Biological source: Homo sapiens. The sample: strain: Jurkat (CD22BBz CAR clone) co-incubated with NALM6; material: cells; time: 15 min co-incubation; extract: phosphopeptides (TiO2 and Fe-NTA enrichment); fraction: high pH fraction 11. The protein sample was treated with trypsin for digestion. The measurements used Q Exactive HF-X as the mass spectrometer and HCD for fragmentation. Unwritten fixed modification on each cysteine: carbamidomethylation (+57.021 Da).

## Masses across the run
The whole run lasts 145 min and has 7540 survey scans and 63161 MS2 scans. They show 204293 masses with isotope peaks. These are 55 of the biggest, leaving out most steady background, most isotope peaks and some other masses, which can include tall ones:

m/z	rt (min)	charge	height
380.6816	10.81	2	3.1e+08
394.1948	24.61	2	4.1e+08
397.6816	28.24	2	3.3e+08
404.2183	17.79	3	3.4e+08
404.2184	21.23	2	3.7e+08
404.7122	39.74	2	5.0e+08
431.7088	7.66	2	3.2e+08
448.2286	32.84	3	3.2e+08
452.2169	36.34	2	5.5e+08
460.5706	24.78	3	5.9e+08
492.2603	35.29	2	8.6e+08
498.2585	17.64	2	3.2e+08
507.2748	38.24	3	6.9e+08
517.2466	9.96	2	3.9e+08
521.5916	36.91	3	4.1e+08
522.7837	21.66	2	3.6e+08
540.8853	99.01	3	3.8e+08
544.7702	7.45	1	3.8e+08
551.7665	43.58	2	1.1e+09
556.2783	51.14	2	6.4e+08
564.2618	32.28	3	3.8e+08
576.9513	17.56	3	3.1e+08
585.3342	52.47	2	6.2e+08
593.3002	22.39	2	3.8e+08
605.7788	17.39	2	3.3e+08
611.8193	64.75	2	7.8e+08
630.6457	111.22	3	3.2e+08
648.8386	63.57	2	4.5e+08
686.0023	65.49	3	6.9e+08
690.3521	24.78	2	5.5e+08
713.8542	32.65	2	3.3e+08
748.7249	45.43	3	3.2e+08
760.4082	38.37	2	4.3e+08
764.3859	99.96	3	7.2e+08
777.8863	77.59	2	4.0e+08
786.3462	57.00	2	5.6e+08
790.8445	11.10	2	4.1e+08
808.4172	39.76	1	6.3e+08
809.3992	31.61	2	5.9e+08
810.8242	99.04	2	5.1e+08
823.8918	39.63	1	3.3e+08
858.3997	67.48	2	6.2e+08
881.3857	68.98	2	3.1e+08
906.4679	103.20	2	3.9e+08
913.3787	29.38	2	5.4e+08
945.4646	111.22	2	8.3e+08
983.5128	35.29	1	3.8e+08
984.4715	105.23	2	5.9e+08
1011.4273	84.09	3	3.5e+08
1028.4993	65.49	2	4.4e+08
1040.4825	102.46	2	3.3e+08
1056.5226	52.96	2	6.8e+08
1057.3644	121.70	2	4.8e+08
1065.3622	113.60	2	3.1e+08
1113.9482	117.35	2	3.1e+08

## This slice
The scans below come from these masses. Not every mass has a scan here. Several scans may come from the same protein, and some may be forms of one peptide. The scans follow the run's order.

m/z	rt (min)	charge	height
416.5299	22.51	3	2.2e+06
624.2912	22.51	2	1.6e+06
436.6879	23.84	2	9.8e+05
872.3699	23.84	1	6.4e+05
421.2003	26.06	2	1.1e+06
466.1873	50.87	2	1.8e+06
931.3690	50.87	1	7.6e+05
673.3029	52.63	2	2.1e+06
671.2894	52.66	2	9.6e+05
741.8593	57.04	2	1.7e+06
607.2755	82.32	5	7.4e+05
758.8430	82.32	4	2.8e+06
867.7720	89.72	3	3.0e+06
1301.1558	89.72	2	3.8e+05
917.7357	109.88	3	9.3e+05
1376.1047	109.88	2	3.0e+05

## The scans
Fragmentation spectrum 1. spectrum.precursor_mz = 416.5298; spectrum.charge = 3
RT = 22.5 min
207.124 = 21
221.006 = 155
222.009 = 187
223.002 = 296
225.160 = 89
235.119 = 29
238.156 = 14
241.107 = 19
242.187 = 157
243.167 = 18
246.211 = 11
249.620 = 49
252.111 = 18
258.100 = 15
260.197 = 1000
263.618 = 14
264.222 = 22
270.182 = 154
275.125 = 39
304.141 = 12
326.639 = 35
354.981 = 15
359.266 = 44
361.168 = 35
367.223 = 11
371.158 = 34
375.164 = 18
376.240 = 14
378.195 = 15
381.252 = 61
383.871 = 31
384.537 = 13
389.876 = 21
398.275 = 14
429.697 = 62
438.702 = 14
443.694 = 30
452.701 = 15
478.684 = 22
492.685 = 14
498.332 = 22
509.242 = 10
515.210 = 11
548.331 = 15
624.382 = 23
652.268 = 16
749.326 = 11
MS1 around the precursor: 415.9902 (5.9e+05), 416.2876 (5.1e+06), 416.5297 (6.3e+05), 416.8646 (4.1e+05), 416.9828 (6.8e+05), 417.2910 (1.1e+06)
Peaks accounted for: 264.222: y2 | 498.332: y4 | 275.125: b2 | 263.618: b4 2+ | 492.685: b8 2+ | 246.211: y2-H2O | 624.382: y6-H3PO4 | 371.158: b3-H2O | 652.268: b6-H3PO4 | 326.639: b6-H3PO4 2+ | 749.326: b7-H3PO4 | 375.164: b7-H3PO4 2+ | 443.694: b8-H3PO4 2+ | 361.168: a3 | 383.871: prec-H3PO4 3+
Assignment: HHNHGS(+79.97)PHLK(+4.03) [fairly confident]

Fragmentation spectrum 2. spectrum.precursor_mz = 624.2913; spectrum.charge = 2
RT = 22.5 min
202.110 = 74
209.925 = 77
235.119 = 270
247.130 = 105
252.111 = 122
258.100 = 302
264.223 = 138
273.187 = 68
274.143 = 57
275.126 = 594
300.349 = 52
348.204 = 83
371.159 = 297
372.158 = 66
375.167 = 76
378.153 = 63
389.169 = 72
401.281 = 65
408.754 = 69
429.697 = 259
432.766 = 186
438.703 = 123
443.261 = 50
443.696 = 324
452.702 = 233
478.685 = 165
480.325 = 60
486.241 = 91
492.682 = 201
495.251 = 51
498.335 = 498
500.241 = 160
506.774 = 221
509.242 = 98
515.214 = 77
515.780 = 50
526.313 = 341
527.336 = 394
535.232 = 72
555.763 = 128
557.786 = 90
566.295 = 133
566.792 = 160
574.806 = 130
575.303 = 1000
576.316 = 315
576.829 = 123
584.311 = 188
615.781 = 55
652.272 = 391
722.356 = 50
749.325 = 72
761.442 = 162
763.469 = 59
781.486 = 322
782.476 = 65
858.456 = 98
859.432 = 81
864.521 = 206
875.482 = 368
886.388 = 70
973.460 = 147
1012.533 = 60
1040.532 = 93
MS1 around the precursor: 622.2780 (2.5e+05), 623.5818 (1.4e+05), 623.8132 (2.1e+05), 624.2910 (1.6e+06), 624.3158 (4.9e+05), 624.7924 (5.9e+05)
Same neutral mass as scan 1, at another charge and at about the same time. Shared peaks include that scan's b2, b8 2+, y2 and y4.
Peaks accounted for: 264.223: y2 | 401.281: y3 | 498.335: y4 | 722.356: y6 | 973.460: y8 | 555.763: y9 2+ | 275.126: b2 | 389.169: b3 | 492.682: b8 2+ | 480.325: y4-H2O | 761.442: y7-H3PO4 | 875.482: y8-H3PO4 | 1012.533: y9-H3PO4 | 506.774: y9-H3PO4 2+ | 371.159: b3-H2O | 652.272: b6-H3PO4 | 749.325: b7-H3PO4 | 375.167: b7-H3PO4 2+ | 886.388: b8-H3PO4 | 443.696: b8-H3PO4 2+ | 500.241: b9-H3PO4 2+ | 247.130: a2 | 575.303: prec-H3PO4 2+ | 615.781: prec-NH3 2+ | 235.119: int. PH | 252.111: int. HN | 348.204: int. PHL
Assignment: HHNHGS(+79.97)PHLK(+4.03) [confident]

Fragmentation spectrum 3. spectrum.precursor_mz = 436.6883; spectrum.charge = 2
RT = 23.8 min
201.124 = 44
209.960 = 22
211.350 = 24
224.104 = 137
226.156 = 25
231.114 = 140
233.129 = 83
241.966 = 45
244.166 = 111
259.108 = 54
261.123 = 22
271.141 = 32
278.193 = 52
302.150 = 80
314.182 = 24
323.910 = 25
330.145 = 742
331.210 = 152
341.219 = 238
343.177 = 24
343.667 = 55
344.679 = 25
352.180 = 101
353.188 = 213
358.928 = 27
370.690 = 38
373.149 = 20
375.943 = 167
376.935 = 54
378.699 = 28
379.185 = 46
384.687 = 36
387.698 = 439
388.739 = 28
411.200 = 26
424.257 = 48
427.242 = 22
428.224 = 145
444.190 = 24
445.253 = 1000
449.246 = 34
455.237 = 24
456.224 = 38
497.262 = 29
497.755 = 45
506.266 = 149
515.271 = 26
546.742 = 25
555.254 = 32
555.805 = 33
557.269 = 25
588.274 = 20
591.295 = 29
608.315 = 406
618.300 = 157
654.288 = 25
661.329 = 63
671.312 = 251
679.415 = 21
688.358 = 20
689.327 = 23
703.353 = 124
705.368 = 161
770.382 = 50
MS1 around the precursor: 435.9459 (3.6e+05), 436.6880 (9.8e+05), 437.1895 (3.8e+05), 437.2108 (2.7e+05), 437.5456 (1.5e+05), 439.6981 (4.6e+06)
Peaks accounted for: 331.210: y3 | 445.253: y4 | 608.315: y5 | 705.368: y6 | 353.188: y6 2+ | 314.182: y3-NH3 | 427.242: y4-H2O | 428.224: y4-NH3 | 591.295: y5-NH3 | 344.679: y6-NH3 2+ | 330.145: b3-H3PO4 | 444.190: b4-H3PO4 | 387.698: prec-H3PO4 2+ | 233.129: int. PY-CO | 261.123: int. PY | 271.141: int. NGV
Assignment: S(+79.97)PYNGVR [confident]

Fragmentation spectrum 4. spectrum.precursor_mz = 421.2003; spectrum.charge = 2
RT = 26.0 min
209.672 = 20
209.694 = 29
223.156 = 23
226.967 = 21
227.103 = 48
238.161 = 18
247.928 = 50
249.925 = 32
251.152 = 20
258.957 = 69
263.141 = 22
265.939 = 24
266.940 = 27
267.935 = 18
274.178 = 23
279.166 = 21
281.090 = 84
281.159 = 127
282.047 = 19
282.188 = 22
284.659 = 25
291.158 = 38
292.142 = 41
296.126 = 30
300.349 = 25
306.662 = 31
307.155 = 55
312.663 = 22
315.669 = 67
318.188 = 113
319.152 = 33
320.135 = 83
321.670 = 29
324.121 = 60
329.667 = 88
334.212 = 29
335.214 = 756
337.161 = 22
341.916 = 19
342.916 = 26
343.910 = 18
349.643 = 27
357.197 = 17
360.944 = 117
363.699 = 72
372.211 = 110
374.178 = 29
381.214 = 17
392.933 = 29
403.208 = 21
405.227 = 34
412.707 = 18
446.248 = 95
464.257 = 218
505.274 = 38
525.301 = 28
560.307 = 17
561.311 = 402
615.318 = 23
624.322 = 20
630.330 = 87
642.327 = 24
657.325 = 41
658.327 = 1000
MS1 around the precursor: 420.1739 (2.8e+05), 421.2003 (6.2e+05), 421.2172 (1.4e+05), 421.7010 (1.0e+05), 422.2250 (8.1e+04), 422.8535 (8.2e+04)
Peaks accounted for: 238.161: y2 | 335.214: y3 | 464.257: y4 | 561.311: y5 | 281.159: y5 2+ | 281.090: b2 | 318.188: y3-NH3 | 446.248: y4-H2O | 630.330: y6-H3PO4 | 315.669: y6-H3PO4 2+ | 372.211: prec-H3PO4 2+ | 227.103: int. PE
Assignment: LS(+79.97)PEPGR(+6.02) [confident]

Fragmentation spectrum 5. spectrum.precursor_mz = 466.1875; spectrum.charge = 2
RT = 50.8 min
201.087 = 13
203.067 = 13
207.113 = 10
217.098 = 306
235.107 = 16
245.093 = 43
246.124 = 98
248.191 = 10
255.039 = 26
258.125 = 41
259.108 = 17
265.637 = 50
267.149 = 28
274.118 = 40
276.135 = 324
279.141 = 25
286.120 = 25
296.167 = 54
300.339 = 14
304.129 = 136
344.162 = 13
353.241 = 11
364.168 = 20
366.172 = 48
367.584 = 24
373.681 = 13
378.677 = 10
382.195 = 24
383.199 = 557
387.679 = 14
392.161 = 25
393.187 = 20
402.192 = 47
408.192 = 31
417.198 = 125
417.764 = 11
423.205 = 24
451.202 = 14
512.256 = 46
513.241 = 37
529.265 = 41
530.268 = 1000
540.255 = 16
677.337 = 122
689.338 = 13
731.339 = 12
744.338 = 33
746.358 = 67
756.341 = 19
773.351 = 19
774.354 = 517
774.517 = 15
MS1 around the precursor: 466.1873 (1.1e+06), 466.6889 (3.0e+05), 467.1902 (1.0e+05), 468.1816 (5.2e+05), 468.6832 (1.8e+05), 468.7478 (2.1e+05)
Peaks accounted for: 296.167: y2 | 383.199: y3 | 530.268: y4 | 265.637: y4 2+ | 677.337: y5 | 255.039: b2 | 279.141: y2-NH3 | 366.172: y3-NH3 | 512.256: y4-H2O | 513.241: y4-NH3 | 746.358: y6-H3PO4 | 373.681: y6-H3PO4 2+ | 304.129: b3-H3PO4 | 451.202: b4-H3PO4 | 417.198: prec-H3PO4 2+ | 203.067: int. SD | 207.113: int. FS-CO | 217.098: int. FS-H2O | 235.107: int. FS
Assignment: SS(+79.97)FFSDR(+6.02) [fairly confident]

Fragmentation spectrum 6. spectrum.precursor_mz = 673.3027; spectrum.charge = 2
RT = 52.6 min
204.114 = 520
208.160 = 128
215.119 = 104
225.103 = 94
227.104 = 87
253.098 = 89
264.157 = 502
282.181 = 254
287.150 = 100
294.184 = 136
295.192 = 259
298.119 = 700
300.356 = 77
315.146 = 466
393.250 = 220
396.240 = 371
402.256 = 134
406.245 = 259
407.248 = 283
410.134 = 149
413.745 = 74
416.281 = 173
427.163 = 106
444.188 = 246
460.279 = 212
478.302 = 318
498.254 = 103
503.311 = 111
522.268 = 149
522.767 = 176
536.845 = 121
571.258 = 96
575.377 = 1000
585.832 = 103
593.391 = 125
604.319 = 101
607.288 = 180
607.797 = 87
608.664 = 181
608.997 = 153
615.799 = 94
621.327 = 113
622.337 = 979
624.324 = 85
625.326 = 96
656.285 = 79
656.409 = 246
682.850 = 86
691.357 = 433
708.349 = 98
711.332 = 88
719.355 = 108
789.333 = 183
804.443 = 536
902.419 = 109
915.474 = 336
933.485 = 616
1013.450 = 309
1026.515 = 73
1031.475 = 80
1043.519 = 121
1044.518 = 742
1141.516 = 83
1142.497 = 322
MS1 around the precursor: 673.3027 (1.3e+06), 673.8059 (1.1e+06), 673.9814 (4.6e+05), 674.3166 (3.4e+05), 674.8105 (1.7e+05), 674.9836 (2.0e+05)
Peaks accounted for: 208.160: y2 | 295.192: y3 | 396.240: y4 | 622.337: y6 | 789.333: y7 | 902.419: y8 | 315.146: b2 | 444.188: b3 | 604.319: y6-H2O | 691.357: y7-H3PO4 | 804.443: y8-H3PO4 | 933.485: y9-H3PO4 | 1013.450: y9-H2O | 1141.516: y10-H2O | 1142.497: y10-NH3 | 571.258: y10-H2O 2+ | 298.119: b2-NH3 | 427.163: b3-NH3 | 287.150: a2 | 227.104: int. PE | 410.134: int. ELS(+79.97)
Assignment: WQELS(+79.97)PETSGK(+4.03) [confident]

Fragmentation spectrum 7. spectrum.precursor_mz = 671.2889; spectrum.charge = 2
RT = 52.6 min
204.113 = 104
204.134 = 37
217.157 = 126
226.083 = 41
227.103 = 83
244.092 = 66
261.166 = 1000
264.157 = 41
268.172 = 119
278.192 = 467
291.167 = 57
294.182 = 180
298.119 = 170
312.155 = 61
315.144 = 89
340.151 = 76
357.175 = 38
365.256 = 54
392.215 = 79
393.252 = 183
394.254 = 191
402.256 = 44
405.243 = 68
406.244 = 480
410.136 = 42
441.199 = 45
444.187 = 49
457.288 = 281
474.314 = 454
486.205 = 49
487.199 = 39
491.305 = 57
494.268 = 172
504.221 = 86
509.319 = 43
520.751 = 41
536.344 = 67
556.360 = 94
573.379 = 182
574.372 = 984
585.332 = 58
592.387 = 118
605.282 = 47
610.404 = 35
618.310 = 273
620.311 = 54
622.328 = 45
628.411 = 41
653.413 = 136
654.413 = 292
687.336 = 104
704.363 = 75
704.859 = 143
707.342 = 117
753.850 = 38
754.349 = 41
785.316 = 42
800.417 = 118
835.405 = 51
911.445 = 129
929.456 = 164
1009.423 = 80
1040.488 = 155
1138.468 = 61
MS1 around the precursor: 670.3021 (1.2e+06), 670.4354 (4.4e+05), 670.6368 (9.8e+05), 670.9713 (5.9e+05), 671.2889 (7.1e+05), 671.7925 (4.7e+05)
Against scan 6, the neutral mass is about 4.03 Da lighter. The peaks in common include scan 6's b2 and b3. Shifted by that mass: scan 6's y2 to 204.134, y3 to 291.167, y4 to 392.215, y6 to 618.310, y7 to 785.316.
Peaks accounted for: 204.134: y2 | 291.167: y3 | 392.215: y4 | 618.310: y6 | 785.316: y7 | 315.144: b2 | 444.187: b3 | 687.336: y7-H3PO4 | 800.417: y8-H3PO4 | 929.456: y9-H3PO4 | 1009.423: y9-H2O | 298.119: b2-NH3
Assignment: WQELS(+79.97)PETSGK [confident]

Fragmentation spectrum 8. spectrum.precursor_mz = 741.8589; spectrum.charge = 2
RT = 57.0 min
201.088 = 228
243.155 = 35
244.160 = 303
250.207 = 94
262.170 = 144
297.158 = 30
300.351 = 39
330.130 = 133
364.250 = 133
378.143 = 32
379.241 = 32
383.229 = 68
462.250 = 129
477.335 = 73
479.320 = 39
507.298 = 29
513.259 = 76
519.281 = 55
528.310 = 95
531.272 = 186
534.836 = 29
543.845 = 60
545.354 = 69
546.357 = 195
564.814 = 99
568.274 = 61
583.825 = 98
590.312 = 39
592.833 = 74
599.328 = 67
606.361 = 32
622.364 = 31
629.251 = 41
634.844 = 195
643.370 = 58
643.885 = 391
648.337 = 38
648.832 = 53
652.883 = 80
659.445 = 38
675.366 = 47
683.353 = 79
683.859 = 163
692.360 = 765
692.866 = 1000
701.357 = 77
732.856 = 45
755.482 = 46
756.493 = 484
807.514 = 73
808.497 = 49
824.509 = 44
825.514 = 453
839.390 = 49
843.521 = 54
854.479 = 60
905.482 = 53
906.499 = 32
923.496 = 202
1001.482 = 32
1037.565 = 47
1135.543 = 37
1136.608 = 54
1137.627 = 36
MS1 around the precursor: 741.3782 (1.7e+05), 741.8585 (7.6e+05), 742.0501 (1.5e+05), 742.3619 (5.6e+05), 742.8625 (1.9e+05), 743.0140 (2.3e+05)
Peaks accounted for: 250.207: y2 | 364.250: y3 | 477.335: y4 | 854.479: y7 | 201.088: b2 | 330.130: b3 | 462.250: b4 | 629.251: b5 | 839.390: b7 | 546.357: y5-H3PO4 | 659.445: y6-H3PO4 | 756.493: y7-H3PO4 | 923.496: y8-H3PO4 | 528.310: y9-H3PO4 2+ | 592.833: y10-H3PO4 2+ | 531.272: b5-H3PO4 | 1135.543: b10-H3PO4 | 568.274: b10-H3PO4 2+ | 692.866: prec-H3PO4 2+ | 732.856: prec-H2O 2+ | 244.160: int. EK(+4.03)-H2O | 262.170: int. EK(+4.03) | 378.143: int. S(+79.97)PI
Assignment: AEEK(+4.03)S(+79.97)PIS(+79.97)INVK(+4.03) [confident]

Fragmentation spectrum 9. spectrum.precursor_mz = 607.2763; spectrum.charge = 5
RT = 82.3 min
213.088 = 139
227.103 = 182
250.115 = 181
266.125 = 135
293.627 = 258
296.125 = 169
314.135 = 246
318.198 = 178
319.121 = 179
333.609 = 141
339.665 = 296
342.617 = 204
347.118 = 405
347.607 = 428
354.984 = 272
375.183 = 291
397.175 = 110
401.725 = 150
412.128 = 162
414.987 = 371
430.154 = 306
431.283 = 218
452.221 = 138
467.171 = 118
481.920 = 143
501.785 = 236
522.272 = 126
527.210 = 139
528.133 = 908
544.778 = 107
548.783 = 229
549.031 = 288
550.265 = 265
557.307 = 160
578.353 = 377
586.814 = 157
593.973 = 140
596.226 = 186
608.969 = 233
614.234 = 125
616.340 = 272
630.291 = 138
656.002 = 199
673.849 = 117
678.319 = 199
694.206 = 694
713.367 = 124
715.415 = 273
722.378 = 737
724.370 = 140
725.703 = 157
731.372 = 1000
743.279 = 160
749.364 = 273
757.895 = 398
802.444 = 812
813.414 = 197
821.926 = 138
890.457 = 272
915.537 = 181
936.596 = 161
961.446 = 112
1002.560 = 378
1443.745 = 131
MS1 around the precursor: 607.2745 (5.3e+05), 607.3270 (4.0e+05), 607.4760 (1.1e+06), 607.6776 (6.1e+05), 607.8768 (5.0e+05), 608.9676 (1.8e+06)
Peaks accounted for: 318.198: y2 | 431.283: y3 | 578.353: y4 | 715.415: y5 | 802.444: y6 | 401.725: y6 2+ | 915.537: y7 | 1002.560: y8 | 501.785: y8 2+ | 616.340: y10 2+ | 673.849: y11 2+ | 1443.745: y12 | 722.378: y12 2+ | 481.920: y12 3+ | 757.895: y13 2+ | 821.926: y14 2+ | 890.457: y15 2+ | 593.973: y15 3+ | 656.002: y17 3+ | 731.372: y19 3+ | 347.118: b2 | 528.133: b3 | 713.367: y12-H2O 2+ | 813.414: y14-NH3 2+ | 430.154: b3-H3PO4 | 527.210: b4-H3PO4 | 614.234: b5-H3PO4 | 694.206: b5-H2O | 743.279: b6-H3PO4 | 319.121: a2 | 213.088: int. PD | 227.103: int. EP | 266.125: int. HQ | 296.125: int. PSE-H2O | 314.135: int. PSE | 550.265: int. PESVH | 678.319: int. PESVHQ
Assignment: CWT(+79.97)PSEPESVHQAPDTQSISHFLHR(+6.02) [confident]

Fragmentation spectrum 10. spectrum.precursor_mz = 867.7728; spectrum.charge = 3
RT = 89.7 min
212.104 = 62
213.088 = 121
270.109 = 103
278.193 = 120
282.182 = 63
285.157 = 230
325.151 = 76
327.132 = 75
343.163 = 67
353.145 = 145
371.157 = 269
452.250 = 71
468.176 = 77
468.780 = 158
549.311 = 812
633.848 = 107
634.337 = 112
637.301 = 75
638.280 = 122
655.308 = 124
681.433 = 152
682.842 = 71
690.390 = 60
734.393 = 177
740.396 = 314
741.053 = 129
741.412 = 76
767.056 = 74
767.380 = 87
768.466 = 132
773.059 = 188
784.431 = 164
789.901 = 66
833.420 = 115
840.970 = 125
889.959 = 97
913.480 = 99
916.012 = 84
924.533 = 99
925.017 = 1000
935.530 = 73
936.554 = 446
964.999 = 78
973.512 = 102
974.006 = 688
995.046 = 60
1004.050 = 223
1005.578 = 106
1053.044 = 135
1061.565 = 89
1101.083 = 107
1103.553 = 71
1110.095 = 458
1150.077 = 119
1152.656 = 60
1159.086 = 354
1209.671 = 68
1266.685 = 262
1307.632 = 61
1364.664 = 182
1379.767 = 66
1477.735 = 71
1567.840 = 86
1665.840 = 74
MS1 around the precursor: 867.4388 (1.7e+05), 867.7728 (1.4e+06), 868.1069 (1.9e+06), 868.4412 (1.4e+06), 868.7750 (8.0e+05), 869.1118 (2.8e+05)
Peaks accounted for: 278.193: y2 | 549.311: y5 | 681.433: y6 | 768.466: y7 | 936.554: y9 | 468.780: y9 2+ | 1103.553: y10 | 1307.632: y12 | 1364.664: y13 | 682.842: y13 2+ | 1477.735: y14 | 789.901: y15 2+ | 1665.840: y16 | 833.420: y16 2+ | 889.959: y17 2+ | 974.006: y19 2+ | 1053.044: y21 2+ | 1159.086: y23 2+ | 773.059: y23 3+ | 285.157: b3 | 655.308: b7 | 1005.578: y10-H3PO4 | 1152.656: y11-H3PO4 | 1209.671: y12-H3PO4 | 1266.685: y13-H3PO4 | 633.848: y13-H3PO4 2+ | 1379.767: y14-H3PO4 | 690.390: y14-H3PO4 2+ | 1567.840: y16-H3PO4 | 784.431: y16-H3PO4 2+ | 840.970: y17-H3PO4 2+ | 925.017: y19-H3PO4 2+ | 964.999: y19-H2O 2+ | 1004.050: y21-H3PO4 2+ | 1061.565: y22-H3PO4 2+ | 1110.095: y23-H3PO4 2+ | 1150.077: y23-H2O 2+ | 637.301: b7-H2O | 638.280: b7-NH3 | 212.104: int. NP | 213.088: int. PD | 270.109: int. PDG | 282.182: int. PAL | 327.132: int. NPD | 371.157: int. PDGT
Assignment: GLNPDGTPALSTLGGFS(+79.97)PASK(+4.03)PSSPR(+6.02) [confident]

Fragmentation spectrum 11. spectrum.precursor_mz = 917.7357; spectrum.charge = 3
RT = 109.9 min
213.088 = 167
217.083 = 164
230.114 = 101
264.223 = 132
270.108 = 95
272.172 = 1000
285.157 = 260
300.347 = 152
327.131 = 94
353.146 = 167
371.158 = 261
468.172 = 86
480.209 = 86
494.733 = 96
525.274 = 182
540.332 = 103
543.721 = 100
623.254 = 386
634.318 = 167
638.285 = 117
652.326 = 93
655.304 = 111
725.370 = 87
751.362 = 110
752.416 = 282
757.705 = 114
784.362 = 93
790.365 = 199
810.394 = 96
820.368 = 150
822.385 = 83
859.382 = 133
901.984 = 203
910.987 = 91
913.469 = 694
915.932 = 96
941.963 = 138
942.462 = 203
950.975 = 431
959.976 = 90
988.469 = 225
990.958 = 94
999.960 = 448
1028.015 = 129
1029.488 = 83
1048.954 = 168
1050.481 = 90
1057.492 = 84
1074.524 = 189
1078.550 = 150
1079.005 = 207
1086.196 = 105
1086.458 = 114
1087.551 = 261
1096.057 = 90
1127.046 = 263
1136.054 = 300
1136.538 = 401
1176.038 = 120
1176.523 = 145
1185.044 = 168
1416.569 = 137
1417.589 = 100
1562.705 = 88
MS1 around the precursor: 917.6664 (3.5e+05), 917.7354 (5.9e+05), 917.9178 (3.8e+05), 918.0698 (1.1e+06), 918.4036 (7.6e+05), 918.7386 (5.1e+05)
Relative to scan 10, this peptide measures about 149.89 Da heavier. Recurring here: that scan's b3 and b7. Shifted by that mass, divided by the ion's charge: scan 10's y9 to 1086.458, y9 2+ to 543.721, y19 2+ to 1048.954.
Peaks accounted for: 272.172: y2 | 623.254: y5 | 751.362: y6 | 1086.458: y9 | 543.721: y9 2+ | 1048.954: y19 2+ | 285.157: b3 | 655.304: b7 | 525.274: y5-H3PO4 | 820.368: y7-H3PO4 | 988.469: y9-H3PO4 | 494.733: y9-H3PO4 2+ | 1416.569: y13-H3PO4 | 859.382: y16-H3PO4 2+ | 999.960: y19-H3PO4 2+ | 1050.481: y20-H3PO4 2+ | 1079.005: y21-H3PO4 2+ | 1185.044: y23-H3PO4 2+ | 480.209: b5-NH3 | 638.285: b7-NH3 | 270.108: int. PDG | 327.131: int. NPD | 371.158: int. PDGT
Assignment: GLNPDGTPALSTLGGFS(+79.97)PAS(+79.97)KPSS(+79.97)PR [fairly confident]

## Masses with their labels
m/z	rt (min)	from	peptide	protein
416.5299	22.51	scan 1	HHNHGS(+79.97)PHLK(+4.03)	CCNL1
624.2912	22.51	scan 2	HHNHGS(+79.97)PHLK(+4.03)	CCNL1
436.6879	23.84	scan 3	S(+79.97)PYNGVR	CCNL1
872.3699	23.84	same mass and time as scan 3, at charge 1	S(+79.97)PYNGVR	CCNL1
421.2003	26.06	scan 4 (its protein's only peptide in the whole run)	LS(+79.97)PEPGR(+6.02)	ZNHIT6 (rests on one peptide)
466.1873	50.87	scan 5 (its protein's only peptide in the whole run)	SS(+79.97)FFSDR(+6.02)	DDX3X (rests on one peptide)
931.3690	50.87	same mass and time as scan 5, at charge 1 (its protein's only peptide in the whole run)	SS(+79.97)FFSDR(+6.02)	DDX3X (rests on one peptide)
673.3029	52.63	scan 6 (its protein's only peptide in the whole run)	WQELS(+79.97)PETSGK(+4.03)	RNF216 (rests on one peptide)
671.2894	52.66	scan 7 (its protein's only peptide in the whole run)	WQELS(+79.97)PETSGK	RNF216 (rests on one peptide)
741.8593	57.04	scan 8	AEEK(+4.03)S(+79.97)PIS(+79.97)INVK(+4.03)	CCNL1
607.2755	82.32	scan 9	CWT(+79.97)PSEPESVHQAPDTQSISHFLHR(+6.02)	AHDC1
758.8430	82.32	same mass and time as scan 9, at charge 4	CWT(+79.97)PSEPESVHQAPDTQSISHFLHR(+6.02)	AHDC1
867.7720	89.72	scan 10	GLNPDGTPALSTLGGFS(+79.97)PASK(+4.03)PSSPR(+6.02)	CCNL1
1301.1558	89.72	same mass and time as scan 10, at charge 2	GLNPDGTPALSTLGGFS(+79.97)PASK(+4.03)PSSPR(+6.02)	CCNL1
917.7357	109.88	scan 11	GLNPDGTPALSTLGGFS(+79.97)PAS(+79.97)KPSS(+79.97)PR	CCNL1
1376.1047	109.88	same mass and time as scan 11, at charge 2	GLNPDGTPALSTLGGFS(+79.97)PAS(+79.97)KPSS(+79.97)PR	CCNL1

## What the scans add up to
- Scans 1, 2, 3, 8, 10 and 11: 4 peptides of Cyclin-L1 (CCNL1, Q9UK58). These scans cover residues 319-344, 348-359, 374-380 and 440-449 of its 526 residues.